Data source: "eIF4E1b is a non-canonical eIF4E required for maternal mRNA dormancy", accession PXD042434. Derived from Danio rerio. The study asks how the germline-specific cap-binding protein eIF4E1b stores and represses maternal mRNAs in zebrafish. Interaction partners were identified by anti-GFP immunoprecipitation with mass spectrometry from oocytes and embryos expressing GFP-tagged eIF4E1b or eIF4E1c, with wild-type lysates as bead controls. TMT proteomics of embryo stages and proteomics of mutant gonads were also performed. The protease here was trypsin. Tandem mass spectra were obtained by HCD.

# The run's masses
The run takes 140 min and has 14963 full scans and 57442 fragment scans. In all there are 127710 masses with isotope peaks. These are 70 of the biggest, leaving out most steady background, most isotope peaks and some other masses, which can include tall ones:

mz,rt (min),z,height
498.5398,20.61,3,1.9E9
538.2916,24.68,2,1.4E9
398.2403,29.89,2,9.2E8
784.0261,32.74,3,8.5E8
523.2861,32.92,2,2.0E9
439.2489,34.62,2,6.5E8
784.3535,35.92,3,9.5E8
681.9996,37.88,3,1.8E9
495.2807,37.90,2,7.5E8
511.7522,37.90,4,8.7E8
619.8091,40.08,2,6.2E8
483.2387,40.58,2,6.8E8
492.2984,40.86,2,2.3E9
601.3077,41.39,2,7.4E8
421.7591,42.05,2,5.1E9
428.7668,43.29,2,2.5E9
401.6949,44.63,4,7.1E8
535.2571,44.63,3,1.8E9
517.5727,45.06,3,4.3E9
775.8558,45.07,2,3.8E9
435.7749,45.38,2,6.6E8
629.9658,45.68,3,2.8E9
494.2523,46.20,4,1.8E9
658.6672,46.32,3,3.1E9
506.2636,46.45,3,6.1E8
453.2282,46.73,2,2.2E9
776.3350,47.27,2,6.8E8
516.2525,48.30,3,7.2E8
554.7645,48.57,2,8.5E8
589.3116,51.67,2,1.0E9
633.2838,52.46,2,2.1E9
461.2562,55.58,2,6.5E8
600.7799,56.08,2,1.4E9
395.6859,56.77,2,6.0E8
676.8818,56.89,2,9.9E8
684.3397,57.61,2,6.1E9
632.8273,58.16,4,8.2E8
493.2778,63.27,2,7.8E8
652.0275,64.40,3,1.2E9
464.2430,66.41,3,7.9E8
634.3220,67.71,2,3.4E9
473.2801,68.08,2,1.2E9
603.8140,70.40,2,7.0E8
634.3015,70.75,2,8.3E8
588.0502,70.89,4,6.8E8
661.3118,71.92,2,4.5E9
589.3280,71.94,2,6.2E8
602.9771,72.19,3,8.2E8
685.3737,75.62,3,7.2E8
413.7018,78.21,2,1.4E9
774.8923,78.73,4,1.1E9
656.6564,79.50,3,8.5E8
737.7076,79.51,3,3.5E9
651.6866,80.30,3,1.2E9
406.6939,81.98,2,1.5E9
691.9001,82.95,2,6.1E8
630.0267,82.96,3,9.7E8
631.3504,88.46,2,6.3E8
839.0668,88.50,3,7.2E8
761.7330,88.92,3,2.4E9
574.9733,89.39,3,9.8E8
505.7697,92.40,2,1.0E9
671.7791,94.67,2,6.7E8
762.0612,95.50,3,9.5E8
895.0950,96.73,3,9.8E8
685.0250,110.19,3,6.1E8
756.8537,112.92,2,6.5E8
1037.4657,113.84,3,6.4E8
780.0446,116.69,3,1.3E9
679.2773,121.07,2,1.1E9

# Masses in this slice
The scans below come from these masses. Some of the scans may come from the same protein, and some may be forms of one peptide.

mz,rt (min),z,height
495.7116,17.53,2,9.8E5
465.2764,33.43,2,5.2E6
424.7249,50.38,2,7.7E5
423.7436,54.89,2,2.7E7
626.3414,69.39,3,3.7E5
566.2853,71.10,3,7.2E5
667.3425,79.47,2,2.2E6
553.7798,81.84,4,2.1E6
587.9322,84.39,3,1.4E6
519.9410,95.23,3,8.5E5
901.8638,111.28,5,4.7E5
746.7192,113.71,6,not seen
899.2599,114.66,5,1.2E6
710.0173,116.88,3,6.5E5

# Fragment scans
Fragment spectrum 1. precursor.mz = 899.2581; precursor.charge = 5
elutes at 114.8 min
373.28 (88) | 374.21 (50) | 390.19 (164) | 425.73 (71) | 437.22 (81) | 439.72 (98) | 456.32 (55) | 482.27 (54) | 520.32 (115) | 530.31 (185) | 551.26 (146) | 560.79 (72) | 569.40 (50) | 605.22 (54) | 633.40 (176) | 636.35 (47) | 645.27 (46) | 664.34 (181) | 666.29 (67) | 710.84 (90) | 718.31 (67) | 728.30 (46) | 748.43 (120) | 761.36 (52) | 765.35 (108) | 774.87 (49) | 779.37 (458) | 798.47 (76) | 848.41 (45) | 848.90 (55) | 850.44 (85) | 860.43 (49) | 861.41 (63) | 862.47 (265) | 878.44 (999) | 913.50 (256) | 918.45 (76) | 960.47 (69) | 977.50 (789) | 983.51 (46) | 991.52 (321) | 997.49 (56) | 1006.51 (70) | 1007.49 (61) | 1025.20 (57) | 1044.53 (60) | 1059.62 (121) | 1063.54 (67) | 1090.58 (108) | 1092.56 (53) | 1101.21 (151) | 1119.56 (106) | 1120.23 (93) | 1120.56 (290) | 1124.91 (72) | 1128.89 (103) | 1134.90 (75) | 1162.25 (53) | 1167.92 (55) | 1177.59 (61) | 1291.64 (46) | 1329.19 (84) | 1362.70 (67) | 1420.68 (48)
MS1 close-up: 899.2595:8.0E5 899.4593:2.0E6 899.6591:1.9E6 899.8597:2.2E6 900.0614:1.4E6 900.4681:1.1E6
Call: LGEHNIDVLEGNEQFINAAKIITHPNFN(+0.98)GNTLDNDIM(+15.99)LIK
ID confidence: 70%
Alternatives: LGEHNIDVLEGNEQFINAAKIITHPN(+0.98)FNGNTLDNDIM(+15.99)LIK [20%]
Too few site-determining ions to place the modification firmly.
Protein: Trypsin (P00761, Sus scrofa), a common contaminant
Peak identities (top candidate): 373.28 -> y(3)+, 520.32 -> y(4)+, 633.40 -> y(5)+, 748.43 -> y(6)+, 862.47 -> y(7)+, 977.50 -> y(8)+, 1090.58 -> y(9)+, 1362.70 -> y(12)+, 918.45 -> y(16)++, 1124.91 -> y(30)+++, 1167.92 -> y(31)+++, 437.22 -> b(4)+, 551.26 -> b(5)+, 664.34 -> b(6)+, 779.37 -> b(7)+, 390.19 -> b(7)++, 878.44 -> b(8)+, 439.72 -> b(8)++, 991.52 -> b(9)+, 1120.56 -> b(10)+, 560.79 -> b(10)++, 1177.59 -> b(11)+, 1291.64 -> b(12)+, 1420.68 -> b(13)+, 710.84 -> b(13)++, 774.87 -> b(14)++, 848.41 -> b(15)++, 997.49 -> b(18)++, 1329.19 -> b(24)++, 1101.21 -> b(30)+++, 1134.90 -> b(31)+++, 456.32 -> y(4)-CH4SO+, 569.40 -> y(5)-CH4SO+, 798.47 -> y(7)-CH4SO+, 913.50 -> y(8)-CH4SO+, 960.47 -> y(8)-NH3+, 761.36 -> b(7)-H2O+, 860.43 -> b(8)-H2O+, 861.41 -> b(8)-NH3+, 636.35 -> a(6)+, 374.21 -> internal IM(+15.99)L, 645.27 -> internal PNFN(+0.98)GN, 848.90 -> b(15)++ iso1

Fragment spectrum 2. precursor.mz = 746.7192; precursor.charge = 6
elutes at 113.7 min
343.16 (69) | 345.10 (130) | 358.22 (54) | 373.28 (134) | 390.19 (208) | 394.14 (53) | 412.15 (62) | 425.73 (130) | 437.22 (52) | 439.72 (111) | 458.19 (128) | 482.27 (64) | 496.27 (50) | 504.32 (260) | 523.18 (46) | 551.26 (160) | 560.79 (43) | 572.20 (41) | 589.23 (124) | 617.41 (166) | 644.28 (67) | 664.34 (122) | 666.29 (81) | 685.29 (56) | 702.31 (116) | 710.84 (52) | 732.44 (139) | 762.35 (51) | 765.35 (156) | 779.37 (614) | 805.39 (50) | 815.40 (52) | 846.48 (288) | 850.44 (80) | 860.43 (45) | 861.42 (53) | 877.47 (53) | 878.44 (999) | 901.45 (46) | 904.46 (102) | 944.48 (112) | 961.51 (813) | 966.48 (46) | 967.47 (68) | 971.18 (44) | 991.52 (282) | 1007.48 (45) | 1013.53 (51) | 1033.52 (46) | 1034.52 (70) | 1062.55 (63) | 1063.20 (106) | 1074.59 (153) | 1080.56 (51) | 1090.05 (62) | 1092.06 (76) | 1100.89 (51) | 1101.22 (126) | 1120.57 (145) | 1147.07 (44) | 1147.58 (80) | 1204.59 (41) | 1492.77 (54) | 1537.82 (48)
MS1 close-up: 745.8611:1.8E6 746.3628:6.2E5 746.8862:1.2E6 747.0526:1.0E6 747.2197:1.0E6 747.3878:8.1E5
Call: LGEHNIDVLEGNEQFINAAKIITHPNFNGNTLDNDIMLIK
ID confidence: 90%
Alternatives: nothing close
Protein: Trypsin (P00761, Sus scrofa), a common contaminant
Peak identities: 373.28 -> y(3)+, 504.32 -> y(4)+, 617.41 -> y(5)+, 732.44 -> y(6)+, 846.48 -> y(7)+, 961.51 -> y(8)+, 1074.59 -> y(9)+, 437.22 -> b(4)+, 551.26 -> b(5)+, 664.34 -> b(6)+, 779.37 -> b(7)+, 390.19 -> b(7)++, 878.44 -> b(8)+, 439.72 -> b(8)++, 991.52 -> b(9)+, 496.27 -> b(9)++, 1120.57 -> b(10)+, 560.79 -> b(10)++, 710.84 -> b(13)++, 1100.89 -> b(30)+++, 944.48 -> y(8)-NH3+, 901.45 -> y(16)-NH3++, 762.35 -> b(7)-NH3+, 860.43 -> b(8)-H2O+, 850.44 -> a(8)+, 343.16 -> internal NID, 345.10 -> internal DND, 358.22 -> internal IML, 458.19 -> internal LDND, 644.28 -> internal PNFNGN

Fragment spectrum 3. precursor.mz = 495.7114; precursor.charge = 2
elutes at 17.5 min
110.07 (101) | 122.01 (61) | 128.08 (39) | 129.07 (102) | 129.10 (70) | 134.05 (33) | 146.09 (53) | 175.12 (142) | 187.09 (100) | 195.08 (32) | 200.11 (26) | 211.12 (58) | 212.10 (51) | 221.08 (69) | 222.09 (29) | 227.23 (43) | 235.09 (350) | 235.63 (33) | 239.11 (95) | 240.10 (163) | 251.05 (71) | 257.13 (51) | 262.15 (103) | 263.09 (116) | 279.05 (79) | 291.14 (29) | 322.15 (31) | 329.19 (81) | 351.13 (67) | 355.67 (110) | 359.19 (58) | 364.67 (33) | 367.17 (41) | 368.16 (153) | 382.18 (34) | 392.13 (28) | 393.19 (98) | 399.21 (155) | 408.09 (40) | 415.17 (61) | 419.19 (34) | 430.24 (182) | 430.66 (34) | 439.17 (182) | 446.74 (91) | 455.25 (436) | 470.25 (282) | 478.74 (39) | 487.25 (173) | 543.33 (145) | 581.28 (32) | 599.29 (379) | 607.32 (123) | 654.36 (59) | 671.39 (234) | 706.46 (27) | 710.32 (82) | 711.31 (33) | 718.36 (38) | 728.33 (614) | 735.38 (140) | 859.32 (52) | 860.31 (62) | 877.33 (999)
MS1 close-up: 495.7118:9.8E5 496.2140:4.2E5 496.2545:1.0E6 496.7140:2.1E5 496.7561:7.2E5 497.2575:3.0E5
Call: IC[+45.9877]EEAHSR
ID confidence: 90%
Alternatives: nothing close
Protein: 2-oxoglutarate dehydrogenase complex component E1 (ogdha, A0A8M2BJT5)
Peak identities: 175.12 -> y(1)+, 262.15 -> y(2)+, 399.21 -> y(3)+, 470.25 -> y(4)+, 235.63 -> y(4)++, 599.29 -> y(5)+, 728.33 -> y(6)+, 364.67 -> y(6)++, 877.33 -> y(7)+, 439.17 -> y(7)++, 263.09 -> b(2)+, 392.13 -> b(3)+, 382.18 -> y(3)-NH3+, 581.28 -> y(5)-H2O+, 291.14 -> y(5)-H2O++, 710.32 -> y(6)-H2O+, 711.31 -> y(6)-NH3+, 355.67 -> y(6)-H2O++, 859.32 -> y(7)-H2O+, 860.31 -> y(7)-NH3+, 430.66 -> y(7)-NH3++, 235.09 -> a(2)+, 251.05 -> internal C[+45.9877]E-CO, 279.05 -> internal C[+45.9877]E, 408.09 -> internal C[+45.9877]EE, 110.07 -> imm H

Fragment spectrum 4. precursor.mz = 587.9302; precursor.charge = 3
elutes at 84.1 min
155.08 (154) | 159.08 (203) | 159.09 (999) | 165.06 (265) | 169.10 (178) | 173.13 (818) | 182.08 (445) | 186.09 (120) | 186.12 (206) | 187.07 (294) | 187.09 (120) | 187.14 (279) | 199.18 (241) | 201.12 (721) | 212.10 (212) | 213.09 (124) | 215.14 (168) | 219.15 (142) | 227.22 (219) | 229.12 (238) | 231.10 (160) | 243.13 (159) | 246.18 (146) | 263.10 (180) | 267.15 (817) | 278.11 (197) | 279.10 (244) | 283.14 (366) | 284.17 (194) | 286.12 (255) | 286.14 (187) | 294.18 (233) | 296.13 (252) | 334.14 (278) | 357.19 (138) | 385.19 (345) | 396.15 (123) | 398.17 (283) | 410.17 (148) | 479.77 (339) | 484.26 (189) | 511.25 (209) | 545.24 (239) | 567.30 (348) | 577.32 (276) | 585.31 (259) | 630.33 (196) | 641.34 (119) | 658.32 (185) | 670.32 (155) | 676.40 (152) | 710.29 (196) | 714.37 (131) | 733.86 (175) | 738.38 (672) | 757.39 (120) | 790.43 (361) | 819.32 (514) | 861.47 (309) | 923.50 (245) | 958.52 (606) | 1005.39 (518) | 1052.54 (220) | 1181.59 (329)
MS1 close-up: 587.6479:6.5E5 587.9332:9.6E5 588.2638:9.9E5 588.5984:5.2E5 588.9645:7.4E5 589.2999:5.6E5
Call: FPNADLVWC[+45.9877]QEEHK
ID confidence: 90%
Alternatives: nothing close
Protein: 2-oxoglutarate dehydrogenase complex component E1 (ogdha, A0A8M2BJT5)
Peak identities: 284.17 -> y(2)+, 670.32 -> y(5)+, 819.32 -> y(6)+, 1005.39 -> y(7)+, 545.24 -> b(5)+, 658.32 -> b(6)+, 757.39 -> b(7)+, 630.33 -> a(6)+, 283.14 -> internal PNA, 396.15 -> internal EEH, 398.17 -> internal PNAD, 511.25 -> internal PNADL, 159.09 -> imm W

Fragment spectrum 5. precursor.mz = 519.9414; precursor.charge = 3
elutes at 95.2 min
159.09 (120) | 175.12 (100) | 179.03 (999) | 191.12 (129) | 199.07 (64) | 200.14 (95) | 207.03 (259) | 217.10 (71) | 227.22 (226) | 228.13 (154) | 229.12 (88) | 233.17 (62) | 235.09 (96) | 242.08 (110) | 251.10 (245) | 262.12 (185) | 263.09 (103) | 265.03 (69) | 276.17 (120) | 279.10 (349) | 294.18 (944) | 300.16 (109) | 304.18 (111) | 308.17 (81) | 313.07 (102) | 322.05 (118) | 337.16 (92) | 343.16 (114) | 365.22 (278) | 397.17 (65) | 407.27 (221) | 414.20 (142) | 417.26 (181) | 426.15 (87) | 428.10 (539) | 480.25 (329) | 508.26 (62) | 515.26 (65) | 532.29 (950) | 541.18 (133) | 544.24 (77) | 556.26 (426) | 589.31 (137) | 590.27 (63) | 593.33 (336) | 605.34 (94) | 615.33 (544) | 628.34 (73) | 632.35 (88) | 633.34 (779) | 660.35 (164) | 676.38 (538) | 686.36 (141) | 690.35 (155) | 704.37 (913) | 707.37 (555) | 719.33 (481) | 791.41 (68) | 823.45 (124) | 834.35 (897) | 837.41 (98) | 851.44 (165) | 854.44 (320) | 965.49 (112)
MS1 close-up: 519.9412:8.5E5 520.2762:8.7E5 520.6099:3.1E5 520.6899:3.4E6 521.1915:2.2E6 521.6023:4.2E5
Call: RFLDTAFNLDAFK
ID confidence: 99%
Alternatives: nothing close
Protein: 2-oxoglutarate dehydrogenase complex component E1 (ogdha, A0A8M2BJT5)
Peak identities: 294.18 -> y(2)+, 365.22 -> y(3)+, 480.25 -> y(4)+, 593.33 -> y(5)+, 707.37 -> y(6)+, 854.44 -> y(7)+, 304.18 -> b(2)+, 417.26 -> b(3)+, 532.29 -> b(4)+, 633.34 -> b(5)+, 704.37 -> b(6)+, 851.44 -> b(7)+, 965.49 -> b(8)+, 276.17 -> y(2)-H2O+, 690.35 -> y(6)-NH3+, 837.41 -> y(7)-NH3+, 515.26 -> b(4)-NH3+, 615.33 -> b(5)-H2O+, 308.17 -> b(5)-H2O++, 686.36 -> b(6)-H2O+, 605.34 -> a(5)+, 676.38 -> a(6)+, 823.45 -> a(7)+, 200.14 -> internal NL-CO, 228.13 -> internal NL, 229.12 -> internal LD, 262.12 -> internal FN, 300.16 -> internal LDA, 343.16 -> internal NLD, 414.20 -> internal NLDA

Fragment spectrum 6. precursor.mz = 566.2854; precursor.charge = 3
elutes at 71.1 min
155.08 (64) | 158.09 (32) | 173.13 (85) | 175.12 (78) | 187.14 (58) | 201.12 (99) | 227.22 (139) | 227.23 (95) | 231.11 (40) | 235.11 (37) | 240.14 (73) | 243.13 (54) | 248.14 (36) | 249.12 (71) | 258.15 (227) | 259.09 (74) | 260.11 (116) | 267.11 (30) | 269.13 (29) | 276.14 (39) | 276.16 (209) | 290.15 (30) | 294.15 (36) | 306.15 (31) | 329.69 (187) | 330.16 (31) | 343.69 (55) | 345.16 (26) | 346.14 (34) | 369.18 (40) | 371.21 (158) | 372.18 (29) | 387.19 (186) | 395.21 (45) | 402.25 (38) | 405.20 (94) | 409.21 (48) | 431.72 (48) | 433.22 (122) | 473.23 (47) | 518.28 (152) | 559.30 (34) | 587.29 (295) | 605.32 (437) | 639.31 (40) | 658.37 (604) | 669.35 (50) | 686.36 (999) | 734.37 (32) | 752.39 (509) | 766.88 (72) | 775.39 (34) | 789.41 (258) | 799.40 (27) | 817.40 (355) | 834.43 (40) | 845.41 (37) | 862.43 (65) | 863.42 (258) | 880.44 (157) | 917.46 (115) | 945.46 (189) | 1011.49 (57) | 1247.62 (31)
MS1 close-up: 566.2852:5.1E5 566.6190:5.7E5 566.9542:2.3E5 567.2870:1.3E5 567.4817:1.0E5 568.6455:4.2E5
Call: FERPGVMQFSLEEK
ID confidence: 99%
Alternatives: nothing close
Protein: 2-oxoglutarate dehydrogenase complex component E1 (ogdha, A0A8M2BJT5)
Peak identities: 276.16 -> y(2)+, 405.20 -> y(3)+, 518.28 -> y(4)+, 605.32 -> y(5)+, 752.39 -> y(6)+, 880.44 -> y(7)+, 1011.49 -> y(8)+, 775.39 -> y(13)++, 433.22 -> b(3)+, 587.29 -> b(5)+, 294.15 -> b(5)++, 686.36 -> b(6)+, 343.69 -> b(6)++, 817.40 -> b(7)+, 409.21 -> b(7)++, 945.46 -> b(8)+, 473.23 -> b(8)++, 258.15 -> y(2)-H2O+, 387.19 -> y(3)-H2O+, 734.37 -> y(6)-H2O+, 862.43 -> y(7)-H2O+, 863.42 -> y(7)-NH3+, 431.72 -> y(7)-H2O++, 766.88 -> y(13)-NH3++, 249.12 -> a(2)+, 559.30 -> a(5)+, 658.37 -> a(6)+, 789.41 -> a(7)+, 917.46 -> a(8)+, 155.08 -> internal PG, 173.13 -> internal SL-CO, 201.12 -> internal SL, 235.11 -> internal FS, 243.13 -> internal LE, 259.09 -> internal EE, 260.11 -> internal MQ, 330.16 -> internal SLE, 372.18 -> internal LEE

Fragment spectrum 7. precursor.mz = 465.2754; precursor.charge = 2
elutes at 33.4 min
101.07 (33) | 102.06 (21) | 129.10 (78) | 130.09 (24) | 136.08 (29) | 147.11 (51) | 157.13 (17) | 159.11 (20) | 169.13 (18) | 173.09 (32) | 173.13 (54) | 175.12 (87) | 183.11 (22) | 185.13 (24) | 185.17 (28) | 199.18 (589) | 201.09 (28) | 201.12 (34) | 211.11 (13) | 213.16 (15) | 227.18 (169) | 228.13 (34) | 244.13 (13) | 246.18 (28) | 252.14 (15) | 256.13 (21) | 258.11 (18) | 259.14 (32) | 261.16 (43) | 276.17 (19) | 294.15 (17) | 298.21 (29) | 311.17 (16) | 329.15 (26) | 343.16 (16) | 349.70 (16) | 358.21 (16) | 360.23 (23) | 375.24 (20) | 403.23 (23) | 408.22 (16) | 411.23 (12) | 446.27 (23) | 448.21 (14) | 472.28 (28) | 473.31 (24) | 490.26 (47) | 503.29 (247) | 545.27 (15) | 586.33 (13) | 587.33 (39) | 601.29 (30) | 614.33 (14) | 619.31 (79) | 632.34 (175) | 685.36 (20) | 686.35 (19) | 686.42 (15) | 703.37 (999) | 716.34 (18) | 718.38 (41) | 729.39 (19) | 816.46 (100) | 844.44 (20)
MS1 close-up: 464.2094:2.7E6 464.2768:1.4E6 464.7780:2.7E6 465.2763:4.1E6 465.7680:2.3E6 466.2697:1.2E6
Call: LIAEGAVTR
ID confidence: 99%
Alternatives: nothing close
Protein: 2-oxoglutarate dehydrogenase complex component E1 (ogdha, A0A8M2BJT5)
Peak identities: 175.12 -> y(1)+, 276.17 -> y(2)+, 375.24 -> y(3)+, 446.27 -> y(4)+, 503.29 -> y(5)+, 632.34 -> y(6)+, 703.37 -> y(7)+, 816.46 -> y(8)+, 227.18 -> b(2)+, 298.21 -> b(3)+, 259.14 -> y(2)-NH3+, 358.21 -> y(3)-NH3+, 614.33 -> y(6)-H2O+, 685.36 -> y(7)-H2O+, 686.35 -> y(7)-NH3+, 199.18 -> a(2)+, 157.13 -> internal IA-CO, 173.09 -> internal AE-CO, 173.13 -> internal VT-CO, 183.11 -> internal VT-H2O, 185.13 -> internal IA, 201.09 -> internal AE, 201.12 -> internal VT, 228.13 -> internal GAV, 258.11 -> internal AEG, 329.15 -> internal AEGA, 102.06 -> imm E

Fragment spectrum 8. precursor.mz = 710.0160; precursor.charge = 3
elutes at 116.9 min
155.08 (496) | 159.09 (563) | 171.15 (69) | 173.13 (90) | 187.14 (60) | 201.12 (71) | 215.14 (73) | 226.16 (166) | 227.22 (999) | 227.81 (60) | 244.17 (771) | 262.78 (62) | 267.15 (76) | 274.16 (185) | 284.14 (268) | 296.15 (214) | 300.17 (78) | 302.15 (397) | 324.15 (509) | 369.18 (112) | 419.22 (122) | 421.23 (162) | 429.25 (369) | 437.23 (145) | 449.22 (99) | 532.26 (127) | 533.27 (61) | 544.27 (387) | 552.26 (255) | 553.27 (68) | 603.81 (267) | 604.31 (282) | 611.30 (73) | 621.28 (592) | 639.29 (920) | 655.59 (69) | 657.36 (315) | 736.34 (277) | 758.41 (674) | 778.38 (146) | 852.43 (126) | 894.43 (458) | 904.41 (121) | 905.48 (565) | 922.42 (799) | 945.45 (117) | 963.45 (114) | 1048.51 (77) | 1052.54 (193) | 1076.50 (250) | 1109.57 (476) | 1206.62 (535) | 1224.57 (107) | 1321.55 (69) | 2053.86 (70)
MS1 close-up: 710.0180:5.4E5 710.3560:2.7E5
Call: HWLDSPWPGFFTLDGQPK
ID confidence: 99%
Alternatives: nothing close
Protein: 2-oxoglutarate dehydrogenase complex component E1 (ogdha, A0A8M2BJT5)
Peak identities: 244.17 -> y(2)+, 429.25 -> y(4)+, 544.27 -> y(5)+, 657.36 -> y(6)+, 758.41 -> y(7)+, 905.48 -> y(8)+, 1052.54 -> y(9)+, 1109.57 -> y(10)+, 1206.62 -> y(11)+, 603.81 -> y(11)++, 324.15 -> b(2)+, 437.23 -> b(3)+, 552.26 -> b(4)+, 639.29 -> b(5)+, 736.34 -> b(6)+, 922.42 -> b(7)+, 1076.50 -> b(9)+, 226.16 -> y(2)-H2O+, 419.22 -> b(3)-H2O+, 621.28 -> b(5)-H2O+, 904.41 -> b(7)-H2O+, 296.15 -> a(2)+, 611.30 -> a(5)+, 894.43 -> a(7)+, 155.08 -> internal PG, 187.14 -> internal TL-CO, 215.14 -> internal TL, 284.14 -> internal PW, 300.17 -> internal WL, 302.15 -> internal PGF, 449.22 -> internal PGFF, 159.09 -> imm W, 604.31 -> y(11)++ iso1

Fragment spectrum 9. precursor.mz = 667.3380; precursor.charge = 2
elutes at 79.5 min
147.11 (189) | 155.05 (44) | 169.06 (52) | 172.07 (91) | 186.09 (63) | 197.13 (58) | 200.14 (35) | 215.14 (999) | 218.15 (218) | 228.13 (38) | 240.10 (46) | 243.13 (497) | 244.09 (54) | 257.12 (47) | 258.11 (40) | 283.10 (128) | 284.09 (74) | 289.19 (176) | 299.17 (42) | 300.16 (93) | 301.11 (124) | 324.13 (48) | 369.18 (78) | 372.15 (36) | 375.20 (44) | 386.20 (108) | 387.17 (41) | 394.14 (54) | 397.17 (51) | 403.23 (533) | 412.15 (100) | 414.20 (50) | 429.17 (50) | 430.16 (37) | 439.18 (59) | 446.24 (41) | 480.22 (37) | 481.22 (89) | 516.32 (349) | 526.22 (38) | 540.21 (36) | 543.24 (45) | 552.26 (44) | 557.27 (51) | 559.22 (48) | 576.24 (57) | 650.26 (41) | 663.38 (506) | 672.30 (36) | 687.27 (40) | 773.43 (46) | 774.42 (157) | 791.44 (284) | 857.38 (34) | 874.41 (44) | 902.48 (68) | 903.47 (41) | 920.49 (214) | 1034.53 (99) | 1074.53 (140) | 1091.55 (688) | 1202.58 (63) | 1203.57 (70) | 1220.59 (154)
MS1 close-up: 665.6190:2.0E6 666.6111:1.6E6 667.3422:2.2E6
Call: LEGNEQFINAAK
ID confidence: 90%
Alternatives: nothing close
Protein: Trypsin (P00761, Sus scrofa), a common contaminant
Peak identities: 147.11 -> y(1)+, 218.15 -> y(2)+, 289.19 -> y(3)+, 403.23 -> y(4)+, 516.32 -> y(5)+, 663.38 -> y(6)+, 791.44 -> y(7)+, 920.49 -> y(8)+, 1034.53 -> y(9)+, 1091.55 -> y(10)+, 1220.59 -> y(11)+, 243.13 -> b(2)+, 300.16 -> b(3)+, 414.20 -> b(4)+, 543.24 -> b(5)+, 200.14 -> y(2)-H2O+, 386.20 -> y(4)-NH3+, 774.42 -> y(7)-NH3+, 902.48 -> y(8)-H2O+, 903.47 -> y(8)-NH3+, 1074.53 -> y(10)-NH3+, 1202.58 -> y(11)-H2O+, 1203.57 -> y(11)-NH3+, 397.17 -> b(4)-NH3+, 526.22 -> b(5)-NH3+, 215.14 -> a(2)+, 172.07 -> internal GN, 186.09 -> internal NA, 228.13 -> internal IN, 240.10 -> internal EQ-H2O, 244.09 -> internal NE, 257.12 -> internal NAA, 258.11 -> internal EQ, 283.10 -> internal EGN-H2O, 299.17 -> internal INA, 301.11 -> internal EGN, 372.15 -> internal NEQ, 375.20 -> internal FIN, 429.17 -> internal GNEQ, 430.16 -> internal EGNE, 446.24 -> internal FINA

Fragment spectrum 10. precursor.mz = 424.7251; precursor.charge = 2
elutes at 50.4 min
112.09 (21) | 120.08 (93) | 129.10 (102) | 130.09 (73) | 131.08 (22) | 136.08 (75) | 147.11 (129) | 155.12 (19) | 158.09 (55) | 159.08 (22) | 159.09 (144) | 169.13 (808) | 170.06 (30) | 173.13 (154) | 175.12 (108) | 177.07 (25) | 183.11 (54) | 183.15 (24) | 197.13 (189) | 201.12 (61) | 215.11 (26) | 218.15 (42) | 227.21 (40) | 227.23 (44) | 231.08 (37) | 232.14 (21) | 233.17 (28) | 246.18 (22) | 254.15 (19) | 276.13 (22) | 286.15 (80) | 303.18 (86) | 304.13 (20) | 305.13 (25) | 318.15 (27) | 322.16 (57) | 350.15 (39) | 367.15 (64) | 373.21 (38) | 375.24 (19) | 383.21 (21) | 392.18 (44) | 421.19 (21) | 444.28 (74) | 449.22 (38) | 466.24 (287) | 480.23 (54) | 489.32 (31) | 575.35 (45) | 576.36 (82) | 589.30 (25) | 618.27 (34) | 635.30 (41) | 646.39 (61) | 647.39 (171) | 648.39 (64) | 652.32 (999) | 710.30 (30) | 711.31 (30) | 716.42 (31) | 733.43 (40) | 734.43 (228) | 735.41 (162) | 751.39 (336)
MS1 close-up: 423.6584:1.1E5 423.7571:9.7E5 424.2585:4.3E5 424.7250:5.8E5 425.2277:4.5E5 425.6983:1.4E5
Call: PVWYAGR
ID confidence: 99%
Alternatives: nothing close
Protein: 2-oxoglutarate dehydrogenase complex component E1 (ogdha, A0A8M2BJT5)
Peak identities: 175.12 -> y(1)+, 232.14 -> y(2)+, 303.18 -> y(3)+, 466.24 -> y(4)+, 652.32 -> y(5)+, 751.39 -> y(6)+, 197.13 -> b(2)+, 383.21 -> b(3)+, 158.09 -> y(1)-NH3+, 215.11 -> y(2)-NH3+, 286.15 -> y(3)-NH3+, 449.22 -> y(4)-NH3+, 635.30 -> y(5)-NH3+, 318.15 -> y(5)-NH3++, 169.13 -> a(2)+, 322.16 -> internal WY-CO, 350.15 -> internal WY, 421.19 -> internal WYA, 112.09 -> imm R-NH3, 136.08 -> imm Y, 159.09 -> imm W

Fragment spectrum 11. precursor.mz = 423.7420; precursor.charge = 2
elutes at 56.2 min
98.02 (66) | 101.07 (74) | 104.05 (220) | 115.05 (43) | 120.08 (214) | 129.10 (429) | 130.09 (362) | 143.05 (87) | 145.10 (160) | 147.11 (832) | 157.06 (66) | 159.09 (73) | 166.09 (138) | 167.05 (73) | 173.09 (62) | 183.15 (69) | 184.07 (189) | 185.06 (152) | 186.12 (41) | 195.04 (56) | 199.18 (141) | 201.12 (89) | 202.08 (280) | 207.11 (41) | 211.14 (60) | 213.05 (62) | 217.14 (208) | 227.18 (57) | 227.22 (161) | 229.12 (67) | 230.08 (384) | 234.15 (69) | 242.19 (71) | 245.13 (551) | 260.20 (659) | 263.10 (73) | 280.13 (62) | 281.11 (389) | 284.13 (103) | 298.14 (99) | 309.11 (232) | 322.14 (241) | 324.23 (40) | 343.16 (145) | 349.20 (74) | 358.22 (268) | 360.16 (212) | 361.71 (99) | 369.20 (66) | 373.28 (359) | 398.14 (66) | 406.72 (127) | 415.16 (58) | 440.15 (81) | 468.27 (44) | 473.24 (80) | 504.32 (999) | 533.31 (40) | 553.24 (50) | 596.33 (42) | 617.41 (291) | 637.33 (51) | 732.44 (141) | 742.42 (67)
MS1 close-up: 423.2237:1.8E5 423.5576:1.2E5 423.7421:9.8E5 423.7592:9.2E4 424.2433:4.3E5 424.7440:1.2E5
Compared with scan 2, the neutral mass is about 3628.80 Da lighter. The peaks in common include scan 2's y(3)+, y(4)+, y(5)+ and y(6)+.
Call: NDIMLIK
ID confidence: 95%
Alternatives: nothing close
Protein: Trypsin (P00761, Sus scrofa), a common contaminant
Peak identities: 147.11 -> y(1)+, 260.20 -> y(2)+, 373.28 -> y(3)+, 504.32 -> y(4)+, 617.41 -> y(5)+, 732.44 -> y(6)+, 230.08 -> b(2)+, 343.16 -> b(3)+, 129.10 -> y(1)-H2O+, 130.09 -> y(1)-NH3+, 242.19 -> y(2)-H2O+, 213.05 -> b(2)-NH3+, 202.08 -> a(2)+, 199.18 -> internal LI-CO, 201.12 -> internal DI-CO, 217.14 -> internal IM-CO, 227.18 -> internal LI, 229.12 -> internal DI, 245.13 -> internal IM, 358.22 -> internal IML, 360.16 -> internal DIM, 473.24 -> internal DIML, 104.05 -> imm M

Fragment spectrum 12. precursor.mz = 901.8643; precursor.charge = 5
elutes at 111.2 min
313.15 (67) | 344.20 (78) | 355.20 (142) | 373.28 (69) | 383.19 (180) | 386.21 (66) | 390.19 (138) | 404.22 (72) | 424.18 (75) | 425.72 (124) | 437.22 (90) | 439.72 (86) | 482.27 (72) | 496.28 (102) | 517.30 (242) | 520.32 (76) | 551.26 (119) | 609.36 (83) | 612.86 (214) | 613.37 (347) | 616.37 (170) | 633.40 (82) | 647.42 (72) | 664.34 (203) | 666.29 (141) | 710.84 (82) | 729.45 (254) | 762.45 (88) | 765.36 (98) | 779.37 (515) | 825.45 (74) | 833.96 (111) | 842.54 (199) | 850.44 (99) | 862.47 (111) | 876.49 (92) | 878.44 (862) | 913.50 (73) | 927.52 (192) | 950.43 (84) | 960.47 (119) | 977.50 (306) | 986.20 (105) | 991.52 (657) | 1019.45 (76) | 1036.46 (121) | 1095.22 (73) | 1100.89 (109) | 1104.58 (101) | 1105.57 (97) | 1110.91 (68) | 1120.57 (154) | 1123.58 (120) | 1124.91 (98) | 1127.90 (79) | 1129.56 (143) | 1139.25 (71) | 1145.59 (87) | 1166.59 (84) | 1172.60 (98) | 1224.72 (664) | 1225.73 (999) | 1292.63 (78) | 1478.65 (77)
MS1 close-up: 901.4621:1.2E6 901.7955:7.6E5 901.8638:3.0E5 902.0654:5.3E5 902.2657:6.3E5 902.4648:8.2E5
Call: not identified

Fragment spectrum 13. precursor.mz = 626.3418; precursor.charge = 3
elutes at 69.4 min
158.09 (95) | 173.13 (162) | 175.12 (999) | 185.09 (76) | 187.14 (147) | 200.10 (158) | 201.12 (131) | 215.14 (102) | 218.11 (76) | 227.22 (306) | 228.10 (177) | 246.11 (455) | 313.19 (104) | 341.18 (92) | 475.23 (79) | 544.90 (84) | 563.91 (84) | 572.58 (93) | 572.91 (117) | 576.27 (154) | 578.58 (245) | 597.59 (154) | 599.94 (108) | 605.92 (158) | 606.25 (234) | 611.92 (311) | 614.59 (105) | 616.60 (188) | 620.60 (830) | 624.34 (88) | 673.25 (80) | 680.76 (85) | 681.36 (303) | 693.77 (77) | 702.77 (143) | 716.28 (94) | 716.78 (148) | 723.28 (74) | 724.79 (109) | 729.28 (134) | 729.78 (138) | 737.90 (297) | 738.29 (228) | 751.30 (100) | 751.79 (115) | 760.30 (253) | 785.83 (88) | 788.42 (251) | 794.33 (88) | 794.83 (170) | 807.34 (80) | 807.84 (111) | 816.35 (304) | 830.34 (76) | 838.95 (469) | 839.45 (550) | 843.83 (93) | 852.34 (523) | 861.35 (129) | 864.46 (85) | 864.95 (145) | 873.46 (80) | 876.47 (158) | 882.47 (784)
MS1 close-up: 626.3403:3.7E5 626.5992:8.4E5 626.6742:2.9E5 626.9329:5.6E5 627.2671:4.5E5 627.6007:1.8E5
Call: ISTTLNNTRPVWYVGR
ID confidence: 99%
Alternatives: nothing close
Protein: a variant or close relative of 2-oxoglutarate dehydrogenase complex component E1 (ogdha, A0A8M2BJT5)
Peak identities: 175.12 -> y(1)+, 876.47 -> y(7)+, 624.34 -> y(10)++, 681.36 -> y(11)++, 737.90 -> y(12)++, 788.42 -> y(13)++, 838.95 -> y(14)++, 882.47 -> y(15)++, 201.12 -> b(2)+, 158.09 -> y(1)-NH3+, 873.46 -> y(15)-H2O++, 173.13 -> a(2)+, 839.45 -> y(14)++ iso1

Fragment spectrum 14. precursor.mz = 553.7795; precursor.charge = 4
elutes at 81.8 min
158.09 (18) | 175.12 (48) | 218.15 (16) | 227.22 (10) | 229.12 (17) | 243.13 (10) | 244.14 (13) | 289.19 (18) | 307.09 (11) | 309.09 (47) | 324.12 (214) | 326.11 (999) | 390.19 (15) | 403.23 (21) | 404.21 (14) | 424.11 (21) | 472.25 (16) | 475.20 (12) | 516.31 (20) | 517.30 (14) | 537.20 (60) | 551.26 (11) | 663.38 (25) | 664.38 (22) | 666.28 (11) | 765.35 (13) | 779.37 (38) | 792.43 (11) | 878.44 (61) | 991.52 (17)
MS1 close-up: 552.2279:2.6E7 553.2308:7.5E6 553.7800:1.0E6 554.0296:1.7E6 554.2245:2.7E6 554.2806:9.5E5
Against scan 9, the neutral mass is about 878.43 Da heavier. Recurring here: that scan's y(2)+, y(3)+, y(4)+, y(5)+ and y(6)+.
Call: LGEHNIDVLEGNEQ(+0.98)FINAAK
ID confidence: 60%
Alternatives: LGEHNIDVLEGNEQFIN(+0.98)AAK [15%]; LGEHNIDVLEGN(+0.98)EQFINAAK [10%]
Too few site-determining ions to place the modification firmly.
Protein: Trypsin (P00761, Sus scrofa), a common contaminant
Peak identities (top candidate): 218.15 -> y(2)+, 289.19 -> y(3)+, 403.23 -> y(4)+, 516.31 -> y(5)+, 663.38 -> y(6)+, 792.43 -> y(7)+, 551.26 -> b(5)+, 779.37 -> b(7)+, 390.19 -> b(7)++, 878.44 -> b(8)+, 991.52 -> b(9)+

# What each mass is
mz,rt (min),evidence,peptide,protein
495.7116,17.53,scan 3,IC[+45.9877]EEAHSR,ogdha
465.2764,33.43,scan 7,LIAEGAVTR,ogdha
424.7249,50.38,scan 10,PVWYAGR,ogdha
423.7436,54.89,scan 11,NDIMLIK,"Trypsin (P00761) of Sus scrofa, a contaminant"
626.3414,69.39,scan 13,ISTTLNNTRPVWYVGR,a variant or close relative of ogdha
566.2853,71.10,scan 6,FERPGVMQFSLEEK,ogdha
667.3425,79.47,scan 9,LEGNEQFINAAK,"Trypsin (P00761) of Sus scrofa, a contaminant"
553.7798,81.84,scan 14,LGEHNIDVLEGNEQ(+0.98)FINAAK (site uncertain),"Trypsin (P00761) of Sus scrofa, a contaminant"
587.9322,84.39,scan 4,FPNADLVWC[+45.9877]QEEHK,ogdha
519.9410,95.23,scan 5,RFLDTAFNLDAFK,ogdha
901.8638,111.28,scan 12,unlabelled,-
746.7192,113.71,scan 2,LGEHNIDVLEGNEQFINAAKIITHPNFNGNTLDNDIMLIK,"Trypsin (P00761) of Sus scrofa, a contaminant"
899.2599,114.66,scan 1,LGEHNIDVLEGNEQFINAAKIITHPNFN(+0.98)GNTLDNDIM(+15.99)LIK (site uncertain),"Trypsin (P00761) of Sus scrofa, a contaminant"
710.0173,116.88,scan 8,HWLDSPWPGFFTLDGQPK,ogdha

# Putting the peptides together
- Scans 1, 2, 9, 11 and 14: 4 peptides of Trypsin (P00761, Sus scrofa), a common contaminant. These scans cover residues 58-97 of its 231 residues.
- Scans 3, 4, 5, 6, 7, 8, 10 and 13: 8 peptides of 2-oxoglutarate dehydrogenase complex component E1 (ogdha, A0A8M2BJT5) or of its close relatives.